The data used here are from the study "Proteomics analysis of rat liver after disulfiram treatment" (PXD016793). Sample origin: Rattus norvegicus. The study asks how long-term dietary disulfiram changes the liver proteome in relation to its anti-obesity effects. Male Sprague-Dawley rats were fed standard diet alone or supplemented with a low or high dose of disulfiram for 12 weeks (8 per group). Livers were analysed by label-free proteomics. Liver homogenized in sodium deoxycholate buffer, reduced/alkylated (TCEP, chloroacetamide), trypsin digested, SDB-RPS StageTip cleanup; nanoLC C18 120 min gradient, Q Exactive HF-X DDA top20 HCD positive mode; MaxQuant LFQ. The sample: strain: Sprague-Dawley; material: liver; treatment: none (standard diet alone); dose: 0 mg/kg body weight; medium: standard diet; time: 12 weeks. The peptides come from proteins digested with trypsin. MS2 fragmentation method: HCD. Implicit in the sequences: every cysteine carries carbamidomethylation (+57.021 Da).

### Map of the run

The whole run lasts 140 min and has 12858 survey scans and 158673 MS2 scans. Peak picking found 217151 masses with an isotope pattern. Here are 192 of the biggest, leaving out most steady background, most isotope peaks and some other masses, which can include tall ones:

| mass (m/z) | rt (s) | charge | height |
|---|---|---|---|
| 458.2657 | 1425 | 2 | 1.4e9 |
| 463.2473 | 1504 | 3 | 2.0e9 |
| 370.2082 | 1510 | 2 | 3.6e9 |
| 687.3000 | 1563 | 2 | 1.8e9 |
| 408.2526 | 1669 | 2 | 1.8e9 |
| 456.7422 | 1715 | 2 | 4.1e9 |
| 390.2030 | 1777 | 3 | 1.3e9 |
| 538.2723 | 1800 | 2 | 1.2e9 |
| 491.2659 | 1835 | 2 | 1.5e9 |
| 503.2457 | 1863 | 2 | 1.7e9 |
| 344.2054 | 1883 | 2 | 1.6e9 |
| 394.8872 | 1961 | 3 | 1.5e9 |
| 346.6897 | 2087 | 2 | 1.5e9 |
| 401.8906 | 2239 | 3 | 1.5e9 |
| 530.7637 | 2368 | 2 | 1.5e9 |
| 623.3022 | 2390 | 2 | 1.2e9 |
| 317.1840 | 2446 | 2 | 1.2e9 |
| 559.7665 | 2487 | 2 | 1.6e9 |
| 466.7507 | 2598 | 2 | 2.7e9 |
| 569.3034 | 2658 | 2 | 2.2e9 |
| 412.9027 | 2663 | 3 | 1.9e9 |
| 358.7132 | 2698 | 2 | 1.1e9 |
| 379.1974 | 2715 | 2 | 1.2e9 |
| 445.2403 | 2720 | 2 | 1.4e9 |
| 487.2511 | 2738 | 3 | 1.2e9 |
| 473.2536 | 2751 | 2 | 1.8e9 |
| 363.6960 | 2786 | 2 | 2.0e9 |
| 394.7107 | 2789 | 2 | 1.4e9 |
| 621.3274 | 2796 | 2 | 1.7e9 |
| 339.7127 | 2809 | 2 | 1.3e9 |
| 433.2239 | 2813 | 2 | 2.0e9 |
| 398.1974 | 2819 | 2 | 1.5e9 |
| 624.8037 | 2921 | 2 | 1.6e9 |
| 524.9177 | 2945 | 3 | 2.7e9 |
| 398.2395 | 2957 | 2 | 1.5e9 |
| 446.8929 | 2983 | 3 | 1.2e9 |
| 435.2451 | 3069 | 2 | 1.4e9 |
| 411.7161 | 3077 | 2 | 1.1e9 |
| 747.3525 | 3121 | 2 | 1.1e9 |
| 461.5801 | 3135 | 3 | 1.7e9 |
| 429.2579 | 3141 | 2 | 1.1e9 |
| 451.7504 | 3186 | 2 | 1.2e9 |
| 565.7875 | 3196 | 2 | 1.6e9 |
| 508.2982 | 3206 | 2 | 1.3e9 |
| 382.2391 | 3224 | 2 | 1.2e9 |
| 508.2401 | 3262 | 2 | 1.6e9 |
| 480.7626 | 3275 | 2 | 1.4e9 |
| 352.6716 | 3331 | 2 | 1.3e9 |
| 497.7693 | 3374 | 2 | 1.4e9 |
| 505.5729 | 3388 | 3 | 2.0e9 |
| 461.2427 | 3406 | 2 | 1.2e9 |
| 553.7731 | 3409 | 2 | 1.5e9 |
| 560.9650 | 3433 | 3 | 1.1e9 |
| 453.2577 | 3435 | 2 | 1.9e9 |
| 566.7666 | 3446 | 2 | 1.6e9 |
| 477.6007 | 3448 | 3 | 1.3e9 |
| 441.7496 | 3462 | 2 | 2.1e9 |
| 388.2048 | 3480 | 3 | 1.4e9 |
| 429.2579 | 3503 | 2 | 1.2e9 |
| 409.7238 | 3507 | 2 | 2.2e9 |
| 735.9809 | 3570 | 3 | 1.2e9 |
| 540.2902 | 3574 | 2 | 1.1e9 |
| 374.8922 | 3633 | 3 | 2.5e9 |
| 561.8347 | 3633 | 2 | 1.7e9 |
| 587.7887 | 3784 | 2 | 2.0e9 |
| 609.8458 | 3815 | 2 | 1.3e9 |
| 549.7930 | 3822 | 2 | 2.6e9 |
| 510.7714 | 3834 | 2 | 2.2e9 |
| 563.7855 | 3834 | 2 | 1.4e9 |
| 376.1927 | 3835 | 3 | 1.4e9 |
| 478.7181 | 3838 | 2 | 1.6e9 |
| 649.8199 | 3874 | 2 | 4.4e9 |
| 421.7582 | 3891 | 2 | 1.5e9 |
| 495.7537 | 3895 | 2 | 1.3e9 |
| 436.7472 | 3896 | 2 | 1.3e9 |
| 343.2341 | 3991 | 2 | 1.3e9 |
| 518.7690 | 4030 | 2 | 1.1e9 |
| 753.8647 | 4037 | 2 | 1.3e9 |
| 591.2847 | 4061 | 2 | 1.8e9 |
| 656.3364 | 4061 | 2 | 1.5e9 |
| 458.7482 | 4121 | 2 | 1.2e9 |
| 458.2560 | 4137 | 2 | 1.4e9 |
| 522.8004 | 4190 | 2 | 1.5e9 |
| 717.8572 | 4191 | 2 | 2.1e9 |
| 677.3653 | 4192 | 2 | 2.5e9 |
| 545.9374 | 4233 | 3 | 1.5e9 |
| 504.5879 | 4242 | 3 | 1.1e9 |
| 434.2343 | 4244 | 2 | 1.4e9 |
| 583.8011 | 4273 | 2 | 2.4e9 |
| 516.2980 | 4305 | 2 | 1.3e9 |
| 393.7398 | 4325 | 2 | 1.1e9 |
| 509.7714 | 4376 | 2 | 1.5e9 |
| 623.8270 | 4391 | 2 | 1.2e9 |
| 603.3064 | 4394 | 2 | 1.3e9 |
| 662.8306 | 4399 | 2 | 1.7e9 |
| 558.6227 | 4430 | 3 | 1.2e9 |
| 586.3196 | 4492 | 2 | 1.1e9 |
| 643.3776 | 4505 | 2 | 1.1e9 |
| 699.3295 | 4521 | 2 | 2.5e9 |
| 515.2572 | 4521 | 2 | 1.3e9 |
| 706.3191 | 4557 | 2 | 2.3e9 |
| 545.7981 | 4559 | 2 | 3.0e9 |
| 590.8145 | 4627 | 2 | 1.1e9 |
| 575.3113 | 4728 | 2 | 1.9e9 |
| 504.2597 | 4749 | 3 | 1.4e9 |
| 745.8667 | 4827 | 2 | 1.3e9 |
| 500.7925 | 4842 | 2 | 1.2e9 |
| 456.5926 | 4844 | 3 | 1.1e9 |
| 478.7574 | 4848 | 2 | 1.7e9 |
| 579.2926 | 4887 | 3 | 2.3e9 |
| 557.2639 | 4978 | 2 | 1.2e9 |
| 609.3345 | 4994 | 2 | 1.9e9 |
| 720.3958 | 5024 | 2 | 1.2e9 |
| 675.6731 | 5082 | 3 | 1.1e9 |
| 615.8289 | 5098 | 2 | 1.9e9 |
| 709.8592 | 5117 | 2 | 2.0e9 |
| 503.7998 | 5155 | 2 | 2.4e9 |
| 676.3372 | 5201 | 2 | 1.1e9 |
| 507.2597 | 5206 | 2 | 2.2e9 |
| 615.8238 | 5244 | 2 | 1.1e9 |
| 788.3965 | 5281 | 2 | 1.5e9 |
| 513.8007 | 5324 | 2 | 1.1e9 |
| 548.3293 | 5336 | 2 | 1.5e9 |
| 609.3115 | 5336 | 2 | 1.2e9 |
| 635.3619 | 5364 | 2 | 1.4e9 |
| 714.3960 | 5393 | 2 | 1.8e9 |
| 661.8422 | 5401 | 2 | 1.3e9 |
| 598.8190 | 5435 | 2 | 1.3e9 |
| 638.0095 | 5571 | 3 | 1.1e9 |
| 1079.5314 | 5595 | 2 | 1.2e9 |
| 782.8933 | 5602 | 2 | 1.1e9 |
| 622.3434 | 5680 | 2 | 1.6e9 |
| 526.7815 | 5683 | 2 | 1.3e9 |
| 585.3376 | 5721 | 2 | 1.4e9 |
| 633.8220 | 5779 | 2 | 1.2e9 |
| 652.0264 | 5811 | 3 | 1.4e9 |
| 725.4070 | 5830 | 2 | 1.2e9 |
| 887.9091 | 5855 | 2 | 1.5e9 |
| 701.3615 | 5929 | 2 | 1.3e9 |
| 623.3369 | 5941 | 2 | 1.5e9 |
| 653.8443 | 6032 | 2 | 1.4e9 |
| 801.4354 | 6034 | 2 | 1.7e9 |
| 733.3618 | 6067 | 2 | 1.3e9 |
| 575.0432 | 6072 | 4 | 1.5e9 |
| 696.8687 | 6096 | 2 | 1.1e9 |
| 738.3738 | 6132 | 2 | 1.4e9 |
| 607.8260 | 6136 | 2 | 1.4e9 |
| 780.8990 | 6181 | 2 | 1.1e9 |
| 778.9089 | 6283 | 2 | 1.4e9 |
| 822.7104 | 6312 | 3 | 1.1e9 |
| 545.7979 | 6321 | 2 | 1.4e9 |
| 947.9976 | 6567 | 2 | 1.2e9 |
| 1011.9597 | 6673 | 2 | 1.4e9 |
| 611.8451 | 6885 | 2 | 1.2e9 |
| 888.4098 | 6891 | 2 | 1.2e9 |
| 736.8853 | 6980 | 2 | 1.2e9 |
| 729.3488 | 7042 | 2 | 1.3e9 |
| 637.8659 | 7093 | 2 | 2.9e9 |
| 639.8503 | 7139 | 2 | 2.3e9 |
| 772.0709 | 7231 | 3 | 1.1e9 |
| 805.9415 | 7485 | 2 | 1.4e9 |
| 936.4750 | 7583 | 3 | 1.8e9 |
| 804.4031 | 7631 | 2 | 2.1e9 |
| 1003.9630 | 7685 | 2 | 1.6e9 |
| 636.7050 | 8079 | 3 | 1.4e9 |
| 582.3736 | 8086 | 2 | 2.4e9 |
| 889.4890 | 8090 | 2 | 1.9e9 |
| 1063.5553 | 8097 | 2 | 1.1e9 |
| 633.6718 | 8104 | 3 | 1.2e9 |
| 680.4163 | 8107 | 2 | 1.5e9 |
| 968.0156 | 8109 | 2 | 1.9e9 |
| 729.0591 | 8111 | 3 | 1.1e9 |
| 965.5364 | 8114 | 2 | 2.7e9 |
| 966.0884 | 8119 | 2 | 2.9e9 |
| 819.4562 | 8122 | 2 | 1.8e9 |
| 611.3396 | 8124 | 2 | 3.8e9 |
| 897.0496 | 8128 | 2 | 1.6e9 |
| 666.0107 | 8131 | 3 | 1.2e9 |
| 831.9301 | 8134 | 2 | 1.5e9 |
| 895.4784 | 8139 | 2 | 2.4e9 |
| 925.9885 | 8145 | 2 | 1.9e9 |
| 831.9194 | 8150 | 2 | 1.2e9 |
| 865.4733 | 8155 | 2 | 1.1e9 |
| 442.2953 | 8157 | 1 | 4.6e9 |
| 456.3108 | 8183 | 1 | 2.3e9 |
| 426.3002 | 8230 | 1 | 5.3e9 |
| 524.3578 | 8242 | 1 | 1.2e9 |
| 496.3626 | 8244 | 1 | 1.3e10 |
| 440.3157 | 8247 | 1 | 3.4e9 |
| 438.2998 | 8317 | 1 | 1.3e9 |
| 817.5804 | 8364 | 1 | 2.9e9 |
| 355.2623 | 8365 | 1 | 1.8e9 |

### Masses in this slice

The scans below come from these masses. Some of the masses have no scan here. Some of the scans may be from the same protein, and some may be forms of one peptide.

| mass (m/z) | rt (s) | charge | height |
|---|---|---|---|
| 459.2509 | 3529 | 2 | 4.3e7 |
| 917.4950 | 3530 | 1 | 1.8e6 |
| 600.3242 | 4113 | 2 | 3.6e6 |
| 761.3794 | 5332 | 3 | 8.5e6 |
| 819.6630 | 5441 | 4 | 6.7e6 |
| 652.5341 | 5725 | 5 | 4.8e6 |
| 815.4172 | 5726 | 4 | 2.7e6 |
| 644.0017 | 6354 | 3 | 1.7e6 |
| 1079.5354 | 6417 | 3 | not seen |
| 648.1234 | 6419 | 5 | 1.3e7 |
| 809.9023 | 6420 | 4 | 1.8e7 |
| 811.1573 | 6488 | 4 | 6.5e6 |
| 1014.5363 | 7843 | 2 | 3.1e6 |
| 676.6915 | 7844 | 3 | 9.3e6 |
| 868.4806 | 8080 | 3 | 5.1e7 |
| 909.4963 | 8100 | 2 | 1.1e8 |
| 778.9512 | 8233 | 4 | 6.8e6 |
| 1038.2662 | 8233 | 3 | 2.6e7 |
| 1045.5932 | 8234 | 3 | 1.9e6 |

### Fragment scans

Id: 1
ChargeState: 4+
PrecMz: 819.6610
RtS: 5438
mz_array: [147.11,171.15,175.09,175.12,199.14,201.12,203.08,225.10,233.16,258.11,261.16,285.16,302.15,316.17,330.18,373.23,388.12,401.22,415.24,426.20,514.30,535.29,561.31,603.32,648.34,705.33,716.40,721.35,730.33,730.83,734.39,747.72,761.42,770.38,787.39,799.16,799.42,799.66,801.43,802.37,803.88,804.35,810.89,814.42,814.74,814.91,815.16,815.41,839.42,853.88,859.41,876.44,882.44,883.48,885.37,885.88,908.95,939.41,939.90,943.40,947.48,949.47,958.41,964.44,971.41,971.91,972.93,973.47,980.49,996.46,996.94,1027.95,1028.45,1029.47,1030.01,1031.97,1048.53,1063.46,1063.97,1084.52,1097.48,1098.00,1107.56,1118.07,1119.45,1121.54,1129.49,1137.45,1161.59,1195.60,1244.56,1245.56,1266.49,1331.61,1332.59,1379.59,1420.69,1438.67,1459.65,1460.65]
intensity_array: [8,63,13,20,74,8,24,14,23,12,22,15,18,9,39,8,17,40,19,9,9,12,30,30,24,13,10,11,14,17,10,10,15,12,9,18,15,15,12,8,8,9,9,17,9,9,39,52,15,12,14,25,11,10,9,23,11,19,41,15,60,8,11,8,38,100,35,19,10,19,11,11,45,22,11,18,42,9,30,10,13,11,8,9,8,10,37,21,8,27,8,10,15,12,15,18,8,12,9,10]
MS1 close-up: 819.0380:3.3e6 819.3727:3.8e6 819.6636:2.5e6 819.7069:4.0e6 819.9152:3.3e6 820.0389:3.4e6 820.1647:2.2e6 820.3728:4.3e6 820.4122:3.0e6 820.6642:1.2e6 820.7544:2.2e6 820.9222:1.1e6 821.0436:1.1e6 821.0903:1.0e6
Assignments: y1 175.12, y9 2+ 535.29, y13 2+ 721.35, y15 2+ 859.41, y16 2+ 908.95, y17 2+ 973.47, y18 2+ 1030.01, y23 3+ 882.44, b2 258.11, b3-NH3 388.12, precursor-H2O 4+ 815.16, precursor-NH3 4+ 815.41
Interpretation: QEM(+15.99)LLKPHSHIQ(+0.98)VFEGAEDNLPDRDALR
Match confidence: 80%
Runners-up: QEM(+15.99)LLKPHSHIQVFEGAEDNLPDRDALR picked at isotope +1 [5%]
Either deamidation, or the instrument picked a heavier isotope.

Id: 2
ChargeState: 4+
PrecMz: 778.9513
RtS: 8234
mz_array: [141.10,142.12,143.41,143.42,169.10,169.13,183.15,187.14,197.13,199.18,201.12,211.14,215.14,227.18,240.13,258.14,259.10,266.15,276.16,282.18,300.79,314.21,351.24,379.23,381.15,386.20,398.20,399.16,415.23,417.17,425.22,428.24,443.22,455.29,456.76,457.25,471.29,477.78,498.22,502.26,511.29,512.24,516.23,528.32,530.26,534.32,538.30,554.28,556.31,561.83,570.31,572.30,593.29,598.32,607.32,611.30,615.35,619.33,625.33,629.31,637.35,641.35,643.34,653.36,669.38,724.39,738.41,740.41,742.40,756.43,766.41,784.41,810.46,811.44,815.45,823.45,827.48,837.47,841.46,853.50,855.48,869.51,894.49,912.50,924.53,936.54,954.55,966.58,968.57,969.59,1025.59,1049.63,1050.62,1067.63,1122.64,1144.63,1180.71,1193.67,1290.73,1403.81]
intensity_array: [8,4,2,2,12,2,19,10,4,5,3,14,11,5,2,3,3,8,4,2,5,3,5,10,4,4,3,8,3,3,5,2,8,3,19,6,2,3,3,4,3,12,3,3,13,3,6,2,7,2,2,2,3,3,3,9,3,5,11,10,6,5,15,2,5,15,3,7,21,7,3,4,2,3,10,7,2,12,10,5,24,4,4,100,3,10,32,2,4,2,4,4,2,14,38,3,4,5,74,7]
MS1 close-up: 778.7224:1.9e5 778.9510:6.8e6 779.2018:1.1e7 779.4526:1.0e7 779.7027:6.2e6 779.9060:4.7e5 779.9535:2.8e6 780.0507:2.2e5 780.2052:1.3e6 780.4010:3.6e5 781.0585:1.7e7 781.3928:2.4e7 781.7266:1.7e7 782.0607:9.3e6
Assignments: y2 276.16, y5 619.33, y7 815.45, y8 912.50, y8 2+ 456.76, y9 1025.59, y10 1122.64, y10 2+ 561.83, y11 1193.67, y12 1290.73, y13 1403.81, b2 215.14, b5 516.23, b6 629.31, b7 742.40, b8 855.48, b9 954.55, b10 1067.63, b11 1180.71, y2-H2O 258.14, y8-H2O 894.49, y12-NH3 2+ 637.35, b2-H2O 197.13, b5-H2O 498.22, b6-H2O 611.30, b7-H2O 724.39, b8-H2O 837.47, b9-H2O 936.54, b10-H2O 1049.63, a2 187.14, int. PA-CO 141.10, int. PA 169.10, int. LP-CO 183.15, int. LL-CO 199.18, int. IS 201.12, int. LP 211.14, int. LL 227.18, int. SGGG 259.10, int. PAP 266.15, int. LPA 282.18, int. LIS 314.21, int. LPAP 379.23, int. DLLL 455.29
Interpretation: LTADDLLLVLISGGGSALLPAPIPPVTLEEK
Match confidence: 99%
Runners-up: none found

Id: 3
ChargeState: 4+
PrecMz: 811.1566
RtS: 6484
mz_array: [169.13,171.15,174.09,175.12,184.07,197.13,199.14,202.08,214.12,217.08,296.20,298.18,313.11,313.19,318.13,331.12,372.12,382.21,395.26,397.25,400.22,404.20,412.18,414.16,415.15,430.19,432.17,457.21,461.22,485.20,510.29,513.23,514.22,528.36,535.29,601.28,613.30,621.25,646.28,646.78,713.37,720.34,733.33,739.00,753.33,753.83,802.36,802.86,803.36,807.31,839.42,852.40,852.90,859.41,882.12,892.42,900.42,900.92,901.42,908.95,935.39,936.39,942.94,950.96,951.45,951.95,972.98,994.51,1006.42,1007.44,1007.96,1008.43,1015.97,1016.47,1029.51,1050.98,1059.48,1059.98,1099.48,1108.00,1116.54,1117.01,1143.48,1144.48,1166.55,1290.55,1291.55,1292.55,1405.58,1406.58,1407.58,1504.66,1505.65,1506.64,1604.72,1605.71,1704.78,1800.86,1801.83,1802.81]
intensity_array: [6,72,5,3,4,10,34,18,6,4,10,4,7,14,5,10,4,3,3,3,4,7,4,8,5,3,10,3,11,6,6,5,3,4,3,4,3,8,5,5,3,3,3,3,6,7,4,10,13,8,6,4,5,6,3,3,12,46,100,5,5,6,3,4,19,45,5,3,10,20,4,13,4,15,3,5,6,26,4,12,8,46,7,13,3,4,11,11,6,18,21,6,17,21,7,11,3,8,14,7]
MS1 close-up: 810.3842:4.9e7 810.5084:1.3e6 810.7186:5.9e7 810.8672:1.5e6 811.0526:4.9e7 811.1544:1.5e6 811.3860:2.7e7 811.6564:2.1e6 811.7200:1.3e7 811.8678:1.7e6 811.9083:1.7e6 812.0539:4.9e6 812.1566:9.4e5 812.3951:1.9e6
Assignments: y1 175.12, y9 2+ 535.29, y15 2+ 859.41, y16 2+ 908.95, y17 2+ 972.98, y22 3+ 839.42, y23 3+ 882.12, b3 372.12, b4 485.20, b12 2+ 713.37, b18 2+ 1029.51, y16-NH3 2+ 900.42, a4 457.21
Interpretation: (-17.03)-QEMLLKPHSHIQVFEGAEDNLPDRDALR
Match confidence: 90%
Runners-up: none found
Further peaks fit a co-eluting peptide: VVNSETPVVVDFHAQWCGPCK (3+, m/z 810.38): b2 199.14, b3 313.19, b4 400.22, y3 404.20, y4 461.22, y5 621.25, y7 935.39, y8 1006.42, y9 1143.48, y10 1290.55, y11 1405.58, y12 1504.66

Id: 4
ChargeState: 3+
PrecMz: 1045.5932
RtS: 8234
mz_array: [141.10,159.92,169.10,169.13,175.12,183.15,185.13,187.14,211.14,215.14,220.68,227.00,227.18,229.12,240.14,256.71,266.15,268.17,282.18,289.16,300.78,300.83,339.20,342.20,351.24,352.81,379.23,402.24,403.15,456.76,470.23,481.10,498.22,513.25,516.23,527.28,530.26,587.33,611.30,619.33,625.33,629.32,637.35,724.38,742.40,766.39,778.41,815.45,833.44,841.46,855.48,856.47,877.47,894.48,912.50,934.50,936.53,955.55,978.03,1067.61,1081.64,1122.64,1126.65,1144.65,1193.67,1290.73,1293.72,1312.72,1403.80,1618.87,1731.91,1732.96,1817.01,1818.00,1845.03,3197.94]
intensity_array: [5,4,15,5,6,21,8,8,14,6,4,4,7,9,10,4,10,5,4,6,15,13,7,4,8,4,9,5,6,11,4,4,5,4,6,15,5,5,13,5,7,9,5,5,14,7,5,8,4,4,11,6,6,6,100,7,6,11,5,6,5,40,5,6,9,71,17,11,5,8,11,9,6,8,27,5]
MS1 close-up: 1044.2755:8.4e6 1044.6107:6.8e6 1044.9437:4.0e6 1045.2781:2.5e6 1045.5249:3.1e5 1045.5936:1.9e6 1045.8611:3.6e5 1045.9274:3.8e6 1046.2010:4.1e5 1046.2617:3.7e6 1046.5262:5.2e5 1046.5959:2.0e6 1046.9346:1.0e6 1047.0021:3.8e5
Assignments: no assignments
Interpretation: no confident match

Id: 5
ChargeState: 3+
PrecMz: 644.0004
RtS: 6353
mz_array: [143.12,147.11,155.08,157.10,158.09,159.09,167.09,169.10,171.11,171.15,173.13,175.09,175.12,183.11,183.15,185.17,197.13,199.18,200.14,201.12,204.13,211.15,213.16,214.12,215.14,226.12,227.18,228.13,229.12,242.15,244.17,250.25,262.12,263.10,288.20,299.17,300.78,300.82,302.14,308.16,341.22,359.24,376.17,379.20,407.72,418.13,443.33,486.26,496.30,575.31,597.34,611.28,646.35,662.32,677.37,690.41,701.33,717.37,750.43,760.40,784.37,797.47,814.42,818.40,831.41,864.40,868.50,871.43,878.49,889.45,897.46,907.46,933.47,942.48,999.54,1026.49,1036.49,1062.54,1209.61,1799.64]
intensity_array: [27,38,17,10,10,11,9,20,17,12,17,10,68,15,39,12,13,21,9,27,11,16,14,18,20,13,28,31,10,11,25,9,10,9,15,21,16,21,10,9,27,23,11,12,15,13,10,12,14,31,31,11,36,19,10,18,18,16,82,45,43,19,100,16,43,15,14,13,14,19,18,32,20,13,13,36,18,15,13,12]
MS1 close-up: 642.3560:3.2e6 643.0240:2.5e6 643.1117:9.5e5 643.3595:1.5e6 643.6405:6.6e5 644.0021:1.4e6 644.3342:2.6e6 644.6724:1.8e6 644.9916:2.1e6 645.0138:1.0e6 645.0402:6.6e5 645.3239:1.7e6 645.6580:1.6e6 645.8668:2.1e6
Assignments: y1 175.12, y6 717.37, y7 814.42, y7 2+ 407.72, y8 942.48, b2 242.15, b6 662.32, b8 818.40, b9 889.45, y1-NH3 158.09, y7-CH4SO 750.43, y8-CH4SO 878.49, b9-H2O 871.43
Interpretation: QLFDSAVGAVQPGPM(+15.99)LQR
Match confidence: 90%
Runners-up: none found
Further peaks fit a co-eluting peptide: IQHGSGFGIEFNATDALR (3+, m/z 644.99): y2 288.20, y3 359.24, y5 575.31, y6 646.35, y7 760.40, b9 897.46, y8 907.46

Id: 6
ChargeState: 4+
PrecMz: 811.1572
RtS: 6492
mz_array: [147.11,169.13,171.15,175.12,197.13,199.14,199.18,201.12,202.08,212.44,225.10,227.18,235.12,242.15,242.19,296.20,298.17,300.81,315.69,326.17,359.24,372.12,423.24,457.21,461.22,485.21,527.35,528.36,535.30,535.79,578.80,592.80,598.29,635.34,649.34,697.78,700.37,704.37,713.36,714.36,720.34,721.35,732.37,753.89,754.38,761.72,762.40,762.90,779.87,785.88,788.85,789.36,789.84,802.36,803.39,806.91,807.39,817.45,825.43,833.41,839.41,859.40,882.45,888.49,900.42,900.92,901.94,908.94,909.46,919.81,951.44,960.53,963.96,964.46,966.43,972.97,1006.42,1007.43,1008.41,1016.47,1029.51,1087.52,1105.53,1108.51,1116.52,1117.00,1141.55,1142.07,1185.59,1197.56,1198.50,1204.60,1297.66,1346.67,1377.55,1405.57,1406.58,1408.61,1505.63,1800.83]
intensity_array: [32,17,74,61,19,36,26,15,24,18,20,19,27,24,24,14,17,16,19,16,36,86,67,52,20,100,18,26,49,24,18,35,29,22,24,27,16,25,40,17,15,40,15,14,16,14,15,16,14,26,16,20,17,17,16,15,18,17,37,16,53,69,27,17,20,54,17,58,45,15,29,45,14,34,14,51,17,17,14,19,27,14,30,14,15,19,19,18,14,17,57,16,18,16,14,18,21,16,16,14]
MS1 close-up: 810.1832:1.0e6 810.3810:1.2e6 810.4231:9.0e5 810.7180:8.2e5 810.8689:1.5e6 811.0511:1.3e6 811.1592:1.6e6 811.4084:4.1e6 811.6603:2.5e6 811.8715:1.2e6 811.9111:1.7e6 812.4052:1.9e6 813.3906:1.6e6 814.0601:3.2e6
Same precursor as scan 3 and at about the same time. Recurring here: that scan's b12 2+, b18 2+, y1, y9 2+, y15 2+, y16 2+, y17 2+ and y22 3+.
Assignments: y1 175.12, y3 359.24, y5 2+ 315.69, y9 2+ 535.30, y13 2+ 721.35, y14 2+ 785.88, y15 2+ 859.40, y16 2+ 908.94, y17 2+ 972.97, y19 3+ 732.37, y20 2+ 1141.55, y22 3+ 839.41, y24 3+ 919.81, b3 372.12, b4 485.21, b5 598.29, b10 2+ 592.80, b11 1297.66, b11 2+ 649.34, b12 2+ 713.36, b13 2+ 762.90, b18 2+ 1029.51, y7-NH3 825.43, y16-NH3 2+ 900.42, y17-H2O 2+ 963.96, y17-NH3 2+ 964.46, b12-H2O 2+ 704.37, b13-H2O 2+ 753.89, b13-NH3 2+ 754.38, a4 457.21, precursor-NH3 4+ 806.91, int. LL-CO 199.18, int. HS 225.10, int. LL 227.18, int. PH 235.12, int. IQ 242.15, int. LK 242.19, int. LPD 326.17
Interpretation: (-17.03)-QEMLLKPHSHIQVFEGAEDNLPDRDALR
Match confidence: 99%
Runners-up: none found

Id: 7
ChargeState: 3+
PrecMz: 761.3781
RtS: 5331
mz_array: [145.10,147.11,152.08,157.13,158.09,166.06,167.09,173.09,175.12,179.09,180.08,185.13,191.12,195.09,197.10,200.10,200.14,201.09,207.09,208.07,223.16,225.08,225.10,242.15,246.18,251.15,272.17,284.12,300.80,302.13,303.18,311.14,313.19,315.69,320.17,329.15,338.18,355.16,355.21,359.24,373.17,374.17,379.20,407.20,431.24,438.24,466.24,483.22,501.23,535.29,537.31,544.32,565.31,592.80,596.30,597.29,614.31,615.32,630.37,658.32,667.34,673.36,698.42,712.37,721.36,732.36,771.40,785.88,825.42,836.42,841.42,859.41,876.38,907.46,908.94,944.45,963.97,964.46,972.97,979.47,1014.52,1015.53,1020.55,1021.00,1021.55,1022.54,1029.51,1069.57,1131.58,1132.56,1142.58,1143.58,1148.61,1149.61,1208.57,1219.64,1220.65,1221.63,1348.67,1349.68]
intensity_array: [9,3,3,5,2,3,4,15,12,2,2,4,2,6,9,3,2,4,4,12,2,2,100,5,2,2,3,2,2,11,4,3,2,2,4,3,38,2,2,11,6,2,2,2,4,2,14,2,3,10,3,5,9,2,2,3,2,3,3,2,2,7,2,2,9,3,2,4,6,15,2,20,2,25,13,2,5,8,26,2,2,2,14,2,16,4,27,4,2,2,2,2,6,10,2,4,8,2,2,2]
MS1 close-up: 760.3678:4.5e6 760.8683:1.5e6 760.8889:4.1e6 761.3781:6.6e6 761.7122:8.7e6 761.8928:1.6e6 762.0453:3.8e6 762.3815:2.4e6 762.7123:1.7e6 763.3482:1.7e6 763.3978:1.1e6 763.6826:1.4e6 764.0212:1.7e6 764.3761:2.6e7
Compared with scan 3, the neutral mass is about 959.48 Da lighter. The peaks in common include scan 3's y1, y9 2+, y15 2+, y16 2+ and y17 2+.
Assignments: y1 175.12, y3 359.24, y5 630.37, y5 2+ 315.69, y9 1069.57, y9 2+ 535.29, y10 2+ 592.80, y13 2+ 721.36, y14 2+ 785.88, y15 2+ 859.41, y16 2+ 908.94, y17 2+ 972.97, y18 2+ 1029.51, y19 3+ 732.36, b2 225.10, b3 338.18, b4 466.24, b5 565.31, b6 712.37, b7 841.42, y1-NH3 158.09, y7-NH3 825.42, y17-H2O 2+ 963.97, y17-NH3 2+ 964.46, y18-NH3 2+ 1021.00, b2-H2O 207.09, b3-H2O 320.17, a2 197.10, a4 438.24, a5 537.31, int. AL-CO 157.13, int. AE-CO 173.09, int. AL 185.13, int. AE 201.09, int. HI-CO 223.16, int. IQ 242.15, int. HI 251.15
Interpretation: SHIQVFEGAEDNLPDRDALR
Match confidence: 99%
Runners-up: none found

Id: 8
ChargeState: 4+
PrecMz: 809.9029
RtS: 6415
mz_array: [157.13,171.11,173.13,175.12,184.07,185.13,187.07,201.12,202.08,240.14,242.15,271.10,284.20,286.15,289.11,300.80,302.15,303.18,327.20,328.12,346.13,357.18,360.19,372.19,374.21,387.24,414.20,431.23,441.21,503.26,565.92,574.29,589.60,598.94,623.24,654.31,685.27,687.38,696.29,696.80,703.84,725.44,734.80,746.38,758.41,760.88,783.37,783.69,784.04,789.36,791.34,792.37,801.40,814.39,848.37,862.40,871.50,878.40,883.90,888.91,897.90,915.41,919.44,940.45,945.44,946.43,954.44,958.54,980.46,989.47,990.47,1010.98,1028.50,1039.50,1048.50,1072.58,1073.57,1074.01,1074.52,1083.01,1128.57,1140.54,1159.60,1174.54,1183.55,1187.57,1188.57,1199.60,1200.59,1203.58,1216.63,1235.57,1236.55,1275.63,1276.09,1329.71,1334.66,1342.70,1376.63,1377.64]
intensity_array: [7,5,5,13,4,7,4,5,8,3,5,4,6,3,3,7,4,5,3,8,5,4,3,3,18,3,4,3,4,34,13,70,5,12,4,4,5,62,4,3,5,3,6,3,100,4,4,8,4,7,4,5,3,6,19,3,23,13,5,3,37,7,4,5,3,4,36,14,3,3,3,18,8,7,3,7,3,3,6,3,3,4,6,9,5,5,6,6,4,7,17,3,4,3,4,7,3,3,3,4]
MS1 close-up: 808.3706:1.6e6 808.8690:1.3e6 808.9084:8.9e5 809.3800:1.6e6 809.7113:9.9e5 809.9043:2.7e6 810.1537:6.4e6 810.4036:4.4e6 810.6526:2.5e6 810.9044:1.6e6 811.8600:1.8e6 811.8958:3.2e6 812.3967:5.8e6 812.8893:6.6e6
Assignments: y1 175.12, y2 303.18, y3 374.21, y4 503.26, y5 574.29, y6 687.38, y7 758.41, y8 871.50, y9 958.54, y10 1072.58, y11 1159.60, y12 1216.63, y13 1329.71, b2 187.07, b6 623.24, b13 2+ 685.27, b14 2+ 734.80, b15 2+ 791.34, b16 2+ 848.37, b16 3+ 565.92, b17 2+ 897.90, b17 3+ 598.94, b18 2+ 954.44, b19 2+ 1010.98, b20 2+ 1039.50, b21 2+ 1083.01, b23 2+ 1183.55, b23 3+ 789.36, y2-NH3 286.15, y3-NH3 357.18, y12-NH3 1199.60, b18-H2O 2+ 945.44, b21-H2O 2+ 1074.01, b23-H2O 2+ 1174.54, int. LA-CO 157.13, int. IG 171.11, int. SL-CO 173.13, int. SN-H2O 184.07, int. LA 185.13, int. SL 201.12, int. SN 202.08, int. SNS-H2O 271.10, int. IIG 284.20, int. SNS 289.11, int. VLN 327.20, int. GSNS 346.13, int. IGSN 372.19, b21-H2O 2+ isotope 1074.52
Interpretation: ADSDPHGPHTCGHVLNVIIGSNSLALAEAQR
Match confidence: 99%
Runners-up: none found

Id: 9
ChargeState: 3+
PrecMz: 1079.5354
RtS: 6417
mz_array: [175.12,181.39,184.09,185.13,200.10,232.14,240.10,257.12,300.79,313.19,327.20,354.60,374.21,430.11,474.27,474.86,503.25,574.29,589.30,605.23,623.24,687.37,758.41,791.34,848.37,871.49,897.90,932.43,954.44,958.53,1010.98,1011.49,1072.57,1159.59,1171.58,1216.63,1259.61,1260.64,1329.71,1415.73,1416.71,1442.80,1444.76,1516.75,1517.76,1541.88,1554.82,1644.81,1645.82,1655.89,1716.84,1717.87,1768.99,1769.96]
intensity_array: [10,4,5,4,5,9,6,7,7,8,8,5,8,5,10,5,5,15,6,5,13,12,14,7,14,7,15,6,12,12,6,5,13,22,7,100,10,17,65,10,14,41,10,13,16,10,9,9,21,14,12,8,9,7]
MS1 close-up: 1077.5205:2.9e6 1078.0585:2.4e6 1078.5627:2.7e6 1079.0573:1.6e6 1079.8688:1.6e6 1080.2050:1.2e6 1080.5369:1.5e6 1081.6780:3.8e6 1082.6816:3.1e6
Same neutral mass as scan 8, in a different charge state and at about the same time. Recurring here: scan 8's y6, y7, y8, y9, y10, y11, y12 and y13.
Assignments: y1 175.12, y3 374.21, y4 503.25, y5 574.29, y6 687.37, y7 758.41, y8 871.49, y9 958.53, y10 1072.57, y11 1159.59, y12 1216.63, y13 1329.71, y14 1442.80, y15 1541.88, y16 1655.89, y17 1768.99, b6 623.24, b15 2+ 791.34, b16 2+ 848.37, b17 2+ 897.90, b18 2+ 954.44, b19 2+ 1010.98, y27-H2O 2+ 1415.73, y29-H2O 2+ 1516.75, b6-H2O 605.23, int. LA 185.13, int. AQ 200.10, int. VLN 327.20
Interpretation: ADSDPHGPHTCGHVLNVIIGSNSLALAEAQR
Match confidence: 99%
Runners-up: none found

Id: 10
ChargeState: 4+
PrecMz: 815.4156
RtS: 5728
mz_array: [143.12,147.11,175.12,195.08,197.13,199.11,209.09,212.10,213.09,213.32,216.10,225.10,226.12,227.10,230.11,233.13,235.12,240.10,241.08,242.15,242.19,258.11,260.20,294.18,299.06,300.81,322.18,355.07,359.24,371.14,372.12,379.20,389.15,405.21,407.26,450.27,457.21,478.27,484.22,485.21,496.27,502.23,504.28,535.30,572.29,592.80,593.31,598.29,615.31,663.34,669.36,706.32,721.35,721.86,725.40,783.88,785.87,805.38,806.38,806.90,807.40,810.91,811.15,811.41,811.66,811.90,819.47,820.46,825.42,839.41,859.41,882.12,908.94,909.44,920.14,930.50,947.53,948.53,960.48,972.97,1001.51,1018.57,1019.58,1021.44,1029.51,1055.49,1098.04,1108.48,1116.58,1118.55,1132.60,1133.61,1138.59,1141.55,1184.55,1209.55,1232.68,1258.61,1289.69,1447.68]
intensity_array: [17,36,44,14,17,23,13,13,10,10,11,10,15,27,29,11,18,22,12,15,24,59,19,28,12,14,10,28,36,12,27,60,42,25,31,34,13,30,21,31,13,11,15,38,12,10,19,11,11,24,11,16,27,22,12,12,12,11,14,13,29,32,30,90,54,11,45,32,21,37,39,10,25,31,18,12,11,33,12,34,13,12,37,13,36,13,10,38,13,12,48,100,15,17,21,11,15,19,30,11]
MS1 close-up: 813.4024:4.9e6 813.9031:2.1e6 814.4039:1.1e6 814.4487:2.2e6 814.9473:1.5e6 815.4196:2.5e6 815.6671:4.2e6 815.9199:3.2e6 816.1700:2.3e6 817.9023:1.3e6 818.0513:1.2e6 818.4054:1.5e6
Against scan 6, the neutral mass is about 17.03 Da heavier. The peaks in common include scan 6's y9 2+, y13 2+, y14 2+, y15 2+, y16 2+, y17 2+, y20 2+ and y22 3+. Shifted by that mass: that scan's b3 to 389.15, b4 to 502.23, b5 to 615.31.
Assignments: y1 175.12, y3 359.24, y8 2+ 478.27, y9 2+ 535.30, y10 2+ 592.80, y13 2+ 721.35, y14 2+ 785.87, y15 2+ 859.41, y16 2+ 908.94, y17 2+ 972.97, y18 2+ 1029.51, y19 2+ 1098.04, y20 2+ 1141.55, y22 2+ 1258.61, y22 3+ 839.41, y23 3+ 882.12, b2 258.11, b3 389.15, b4 502.23, b5 615.31, y7-NH3 825.42, b2-H2O 240.10, b2-NH3 241.08, b3-H2O 371.14, b3-NH3 372.12, b4-H2O 484.22, b4-NH3 485.21, b5-NH3 598.29, b6-H2O 725.40, b8-NH3 960.48, a2 230.11, precursor-H2O 4+ 810.91, precursor-NH3 4+ 811.15, precursor-NH3 4+ isotope 811.41, precursor-NH3 4+ 2nd isotope 811.66, y16 2+ isotope 909.44
Interpretation: QEMLLKPHSHIQVFEGAEDNLPDRDALR
Match confidence: 99%
Runners-up: none found
Further peaks fit a co-eluting peptide: EPLGVNAQGQQVFLK (2+, m/z 814.45): y1 147.11, b2 227.10, y2 260.20, y3 407.26, b5 496.27, y7 819.47, y8 947.53, y9 1018.57, y10 1132.60

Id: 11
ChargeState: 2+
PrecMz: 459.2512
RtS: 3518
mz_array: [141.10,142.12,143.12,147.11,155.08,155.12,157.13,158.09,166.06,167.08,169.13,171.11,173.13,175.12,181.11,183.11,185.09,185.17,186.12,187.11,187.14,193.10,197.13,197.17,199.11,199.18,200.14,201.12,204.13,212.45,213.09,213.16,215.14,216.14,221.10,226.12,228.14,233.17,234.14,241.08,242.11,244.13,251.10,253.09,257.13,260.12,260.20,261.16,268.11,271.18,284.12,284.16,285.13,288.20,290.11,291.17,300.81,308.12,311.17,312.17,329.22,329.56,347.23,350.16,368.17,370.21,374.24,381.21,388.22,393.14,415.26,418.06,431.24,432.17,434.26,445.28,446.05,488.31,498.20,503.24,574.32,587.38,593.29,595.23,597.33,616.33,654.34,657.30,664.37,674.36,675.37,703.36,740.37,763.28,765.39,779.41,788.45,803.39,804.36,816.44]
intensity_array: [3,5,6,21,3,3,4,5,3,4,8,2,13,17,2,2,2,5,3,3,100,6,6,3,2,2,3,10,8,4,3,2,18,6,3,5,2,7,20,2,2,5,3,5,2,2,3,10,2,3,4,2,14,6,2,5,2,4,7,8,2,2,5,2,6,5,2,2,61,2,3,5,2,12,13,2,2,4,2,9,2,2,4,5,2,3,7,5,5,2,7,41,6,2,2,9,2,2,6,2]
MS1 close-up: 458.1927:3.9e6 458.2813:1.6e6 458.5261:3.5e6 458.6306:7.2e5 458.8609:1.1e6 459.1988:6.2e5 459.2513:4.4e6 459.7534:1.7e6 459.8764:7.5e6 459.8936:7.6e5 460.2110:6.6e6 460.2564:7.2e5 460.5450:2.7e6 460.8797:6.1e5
Assignments: y1 147.11, y2 204.13, y3 291.17, y4 388.22, y5 503.24, y6 616.33, y7 703.36, y8 816.44, b2 215.14, y2-H2O 186.12, y2-NH3 187.11, y4-H2O 370.21, b2-H2O 197.13, b3-H2O 284.16, a2 187.14, int. PS-H2O 167.08, int. LS-CO 173.13, int. LS-H2O 183.11, int. PS 185.09, int. LS 201.12, int. DP 213.09, int. PSG 242.11
Interpretation: TLSLDPSGK
Match confidence: 99%
Runners-up: none found
Further peaks fit a co-eluting peptide: FHM(+15.99)YEGYSLSK (3+, m/z 459.88): y2 234.14, b2 285.13, y3 347.23, b3 432.17, y4 434.26, b4 595.23, y6 654.34

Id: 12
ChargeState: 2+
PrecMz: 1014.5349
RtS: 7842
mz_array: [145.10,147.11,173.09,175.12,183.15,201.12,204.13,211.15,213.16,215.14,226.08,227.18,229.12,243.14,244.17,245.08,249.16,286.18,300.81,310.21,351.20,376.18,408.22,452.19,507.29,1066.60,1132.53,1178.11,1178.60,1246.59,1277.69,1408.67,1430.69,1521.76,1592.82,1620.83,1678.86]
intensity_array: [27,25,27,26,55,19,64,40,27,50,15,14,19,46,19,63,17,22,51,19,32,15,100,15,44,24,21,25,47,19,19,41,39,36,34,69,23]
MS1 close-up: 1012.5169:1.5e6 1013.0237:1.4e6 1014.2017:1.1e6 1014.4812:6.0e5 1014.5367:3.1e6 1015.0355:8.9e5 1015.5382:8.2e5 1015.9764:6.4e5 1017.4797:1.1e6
Assignments: y1 147.11, y2 204.13, y3 351.20, y4 408.22, y5 507.29, b9 1132.53, b11 1408.67, b12 1521.76, b13 1620.83
Interpretation: DRTFQLQENLYLVGFGK
Match confidence: 90%
Runners-up: none found

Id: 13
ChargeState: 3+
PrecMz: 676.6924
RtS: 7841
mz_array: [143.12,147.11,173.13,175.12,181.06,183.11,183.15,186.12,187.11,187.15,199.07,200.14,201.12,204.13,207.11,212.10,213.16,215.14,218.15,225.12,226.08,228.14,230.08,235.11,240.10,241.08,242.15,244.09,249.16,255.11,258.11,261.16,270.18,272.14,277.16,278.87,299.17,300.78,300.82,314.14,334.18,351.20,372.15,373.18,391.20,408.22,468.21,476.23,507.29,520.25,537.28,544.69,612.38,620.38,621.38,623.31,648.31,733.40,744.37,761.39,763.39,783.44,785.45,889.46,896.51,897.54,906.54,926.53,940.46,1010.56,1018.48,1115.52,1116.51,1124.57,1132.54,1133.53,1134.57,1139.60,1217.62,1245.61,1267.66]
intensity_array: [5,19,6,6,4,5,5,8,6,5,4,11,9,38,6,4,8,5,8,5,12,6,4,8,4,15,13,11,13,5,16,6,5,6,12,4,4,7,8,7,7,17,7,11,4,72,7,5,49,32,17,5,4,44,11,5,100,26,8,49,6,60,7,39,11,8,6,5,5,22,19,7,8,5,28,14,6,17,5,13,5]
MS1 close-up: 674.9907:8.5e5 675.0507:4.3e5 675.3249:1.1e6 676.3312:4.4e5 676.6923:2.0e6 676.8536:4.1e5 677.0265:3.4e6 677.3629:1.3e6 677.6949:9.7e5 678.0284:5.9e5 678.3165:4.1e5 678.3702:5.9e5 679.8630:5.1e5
The same neutral mass as scan 12, in a different charge state and at about the same time. Recurring here: scan 12's b9, y1, y2, y3, y4 and y5.
Assignments: y1 147.11, y2 204.13, y3 351.20, y4 408.22, y5 507.29, y6 620.38, y7 783.44, y8 896.51, y9 1010.56, y10 1139.60, y11 1267.66, b2 272.14, b3 373.18, b4 520.25, b5 648.31, b6 761.39, b7 889.46, b8 1018.48, b9 1132.54, b10 1245.61, b10 2+ 623.31, y2-H2O 186.12, y2-NH3 187.11, y3-NH3 334.18, y4-NH3 391.20, b2-NH3 255.11, b6-NH3 744.37, b9-NH3 1115.52, a6 733.40, a10 1217.62, int. NL-CO 200.14, int. LV 213.16, int. EN-H2O 226.08, int. NL 228.14, int. QE-H2O 240.10, int. QL 242.15, int. EN 244.09, int. LY-CO 249.16, int. QE 258.11, int. LY 277.16, b9-NH3 isotope 1116.51
Interpretation: DRTFQLQENLYLVGFGK
Match confidence: 99%
Runners-up: none found

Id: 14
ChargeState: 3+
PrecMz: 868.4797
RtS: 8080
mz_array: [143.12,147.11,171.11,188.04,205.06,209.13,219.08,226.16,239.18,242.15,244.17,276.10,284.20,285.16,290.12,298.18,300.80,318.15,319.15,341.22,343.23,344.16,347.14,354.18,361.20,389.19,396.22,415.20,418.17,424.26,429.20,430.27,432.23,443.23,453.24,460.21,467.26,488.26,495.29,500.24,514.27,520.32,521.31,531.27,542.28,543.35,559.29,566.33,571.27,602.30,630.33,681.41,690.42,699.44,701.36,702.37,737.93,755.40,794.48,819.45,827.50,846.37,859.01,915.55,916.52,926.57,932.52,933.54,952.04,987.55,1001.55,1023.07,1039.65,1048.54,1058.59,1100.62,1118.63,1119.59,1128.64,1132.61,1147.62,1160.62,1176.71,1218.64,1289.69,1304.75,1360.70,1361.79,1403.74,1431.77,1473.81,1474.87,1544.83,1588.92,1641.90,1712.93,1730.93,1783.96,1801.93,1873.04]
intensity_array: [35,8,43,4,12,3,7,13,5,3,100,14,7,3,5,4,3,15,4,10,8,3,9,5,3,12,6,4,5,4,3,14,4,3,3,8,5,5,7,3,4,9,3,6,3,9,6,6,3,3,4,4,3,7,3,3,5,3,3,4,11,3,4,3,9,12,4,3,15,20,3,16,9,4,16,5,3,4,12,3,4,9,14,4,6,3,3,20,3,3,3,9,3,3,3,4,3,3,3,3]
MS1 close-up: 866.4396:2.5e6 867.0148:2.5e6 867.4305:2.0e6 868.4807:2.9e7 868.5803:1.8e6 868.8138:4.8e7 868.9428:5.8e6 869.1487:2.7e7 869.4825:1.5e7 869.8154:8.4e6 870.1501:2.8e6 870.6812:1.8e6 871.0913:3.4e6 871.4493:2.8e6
Assignments: y1 147.11, y2 244.17, y3 343.23, y4 430.27, y5 543.35, y7 699.44, y8 827.50, y9 926.57, y10 1039.65, y11 1176.71, y13 1361.79, y14 1474.87, y15 2+ 794.48, y16 2+ 859.01, y17 2+ 916.52, y18 2+ 952.04, y19 2+ 987.55, y20 2+ 1023.07, y21 2+ 1058.59, y23 2+ 1160.62, b2 171.11, b3 284.20, b4 341.22, b5 488.26, b6 559.29, b7 630.33, b8 701.36, y2-H2O 226.16, b5-CH4SO 424.26, b6-CH4SO 495.29, b7-CH4SO 566.33, b18-CH4SO 1712.93, a2 143.12, int. GM(+15.99) 205.06, int. M(+15.99)A 219.08, int. GM(+15.99)A 276.10, int. VQG 285.16, int. M(+15.99)AA 290.12, int. LGM(+15.99) 318.15, int. GM(+15.99)AA 347.14, int. LGM(+15.99)A 389.19, int. ADEL 429.20
Interpretation: AVLGM(+15.99)AAAADELLGQHLVQGVISVPK
Match confidence: 99%
Runners-up: none found

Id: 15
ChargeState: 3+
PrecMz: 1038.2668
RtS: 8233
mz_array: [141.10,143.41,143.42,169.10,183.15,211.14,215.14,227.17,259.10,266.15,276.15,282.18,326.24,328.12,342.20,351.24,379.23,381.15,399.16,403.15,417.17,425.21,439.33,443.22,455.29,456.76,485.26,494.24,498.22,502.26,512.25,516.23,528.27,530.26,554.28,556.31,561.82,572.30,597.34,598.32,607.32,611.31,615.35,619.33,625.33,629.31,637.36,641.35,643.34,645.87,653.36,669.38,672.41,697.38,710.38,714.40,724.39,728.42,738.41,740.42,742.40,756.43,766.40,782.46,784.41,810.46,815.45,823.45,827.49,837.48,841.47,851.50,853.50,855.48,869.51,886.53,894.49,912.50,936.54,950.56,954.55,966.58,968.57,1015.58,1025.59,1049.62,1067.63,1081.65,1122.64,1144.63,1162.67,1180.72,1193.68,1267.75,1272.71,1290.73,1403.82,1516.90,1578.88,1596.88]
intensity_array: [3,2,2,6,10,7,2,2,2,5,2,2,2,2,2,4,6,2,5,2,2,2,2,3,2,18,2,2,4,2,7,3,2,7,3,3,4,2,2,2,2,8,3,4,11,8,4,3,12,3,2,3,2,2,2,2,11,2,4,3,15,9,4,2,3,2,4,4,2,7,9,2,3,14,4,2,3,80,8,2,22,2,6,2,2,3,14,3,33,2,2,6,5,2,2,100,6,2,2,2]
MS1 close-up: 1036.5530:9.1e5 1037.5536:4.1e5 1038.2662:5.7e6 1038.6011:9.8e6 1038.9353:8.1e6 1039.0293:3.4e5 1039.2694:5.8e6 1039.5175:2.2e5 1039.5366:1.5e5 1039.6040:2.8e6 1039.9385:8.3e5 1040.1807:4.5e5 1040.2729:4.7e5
The same neutral mass as scan 2, in a different charge state and at about the same time. Shared peaks include scan 2's y8, y8 2+, y9, y10, y10 2+, y11, y12 and y13.
Assignments: y2 276.15, y5 619.33, y7 815.45, y8 912.50, y8 2+ 456.76, y9 1025.59, y10 1122.64, y10 2+ 561.82, y11 1193.68, y12 1290.73, y12 2+ 645.87, y13 1403.82, y14 1516.90, b2 215.14, b5 516.23, b6 629.31, b7 742.40, b8 855.48, b9 954.55, b10 1067.63, b11 1180.72, b12 1267.75, b17 1596.88, y8-H2O 894.49, y12-H2O 1272.71, y12-NH3 2+ 637.36, b5-H2O 498.22, b6-H2O 611.31, b7-H2O 724.39, b8-H2O 837.48, b9-H2O 936.54, b10-H2O 1049.62, b17-H2O 1578.88, a7 714.40, a8 827.49, int. PA-CO 141.10, int. PA 169.10, int. LP-CO 183.15, int. LP 211.14, int. LL 227.17, int. SGGG 259.10, int. PAP 266.15, int. LPA 282.18, int. LLV 326.24, int. DLL 342.20, int. LPAP 379.23, int. TADD 403.15, int. LLLV 439.33, int. DLLL 455.29
Interpretation: LTADDLLLVLISGGGSALLPAPIPPVTLEEK
Match confidence: 99%
Runners-up: none found

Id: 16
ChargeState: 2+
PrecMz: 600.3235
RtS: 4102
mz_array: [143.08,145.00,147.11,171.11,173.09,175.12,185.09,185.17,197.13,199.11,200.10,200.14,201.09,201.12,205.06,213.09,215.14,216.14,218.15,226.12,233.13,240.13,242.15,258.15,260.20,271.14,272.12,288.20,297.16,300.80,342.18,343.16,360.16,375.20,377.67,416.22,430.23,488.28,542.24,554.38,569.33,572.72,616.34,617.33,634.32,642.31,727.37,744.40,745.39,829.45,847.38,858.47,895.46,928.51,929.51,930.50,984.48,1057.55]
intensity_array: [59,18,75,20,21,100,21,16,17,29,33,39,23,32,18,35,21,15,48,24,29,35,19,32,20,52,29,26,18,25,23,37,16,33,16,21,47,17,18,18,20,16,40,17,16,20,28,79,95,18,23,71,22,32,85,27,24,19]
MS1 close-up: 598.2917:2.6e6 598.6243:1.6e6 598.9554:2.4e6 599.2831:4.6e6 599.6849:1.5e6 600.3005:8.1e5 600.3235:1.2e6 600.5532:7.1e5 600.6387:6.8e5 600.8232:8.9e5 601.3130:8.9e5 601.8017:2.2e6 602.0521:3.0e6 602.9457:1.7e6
Assignments: y1 175.12, y3 375.20, y4 488.28, y5 616.34, y6 745.39, y7 858.47, y8 929.51, b2 143.08, b3 271.14, b4 342.18, y6-H2O 727.37
Interpretation: AAQAIQ(+0.98)QLAER
Match confidence: 75%
Runners-up: AAQAIQQ(+0.98)LAER [20%]
Too few site-determining ions to place the modification firmly.

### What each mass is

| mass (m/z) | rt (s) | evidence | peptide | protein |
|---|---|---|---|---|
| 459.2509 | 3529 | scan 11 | TLSLDPSGK | Glyctk |
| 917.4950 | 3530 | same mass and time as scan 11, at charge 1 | TLSLDPSGK | Glyctk |
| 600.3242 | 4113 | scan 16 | AAQAIQ(+0.98)QLAER (site uncertain) | Glyctk |
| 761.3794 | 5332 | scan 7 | SHIQVFEGAEDNLPDRDALR | Glyctk |
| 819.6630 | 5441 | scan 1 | QEM(+15.99)LLKPHSHIQ(+0.98)VFEGAEDNLPDRDALR (uncertain) | Glyctk |
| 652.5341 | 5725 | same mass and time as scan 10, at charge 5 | QEMLLKPHSHIQVFEGAEDNLPDRDALR | Glyctk |
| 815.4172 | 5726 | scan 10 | QEMLLKPHSHIQVFEGAEDNLPDRDALR | Glyctk |
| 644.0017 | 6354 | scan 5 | QLFDSAVGAVQPGPM(+15.99)LQR | Glyctk |
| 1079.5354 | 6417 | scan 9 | ADSDPHGPHTCGHVLNVIIGSNSLALAEAQR | Glyctk |
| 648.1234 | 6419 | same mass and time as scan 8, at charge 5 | ADSDPHGPHTCGHVLNVIIGSNSLALAEAQR | Glyctk |
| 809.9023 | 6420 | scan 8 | ADSDPHGPHTCGHVLNVIIGSNSLALAEAQR | Glyctk |
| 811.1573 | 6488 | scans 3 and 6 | (-17.03)-QEMLLKPHSHIQVFEGAEDNLPDRDALR | Glyctk |
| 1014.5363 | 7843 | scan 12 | DRTFQLQENLYLVGFGK | Glyctk |
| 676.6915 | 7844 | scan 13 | DRTFQLQENLYLVGFGK | Glyctk |
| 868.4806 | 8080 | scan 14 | AVLGM(+15.99)AAAADELLGQHLVQGVISVPK | Glyctk |
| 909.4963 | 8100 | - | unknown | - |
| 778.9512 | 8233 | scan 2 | LTADDLLLVLISGGGSALLPAPIPPVTLEEK | Glyctk |
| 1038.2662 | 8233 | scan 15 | LTADDLLLVLISGGGSALLPAPIPPVTLEEK | Glyctk |
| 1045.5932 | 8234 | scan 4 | unknown | - |

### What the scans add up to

- Scans 1, 2, 3, 5, 6, 7, 8, 9, 10, 11, 12, 13, 14, 15 and 16: 9 peptides of Glycerate kinase (Glyctk, Q0VGK3). These scans cover residues 40-66, 72-114, 126-195 and 291-321 of its 523 residues.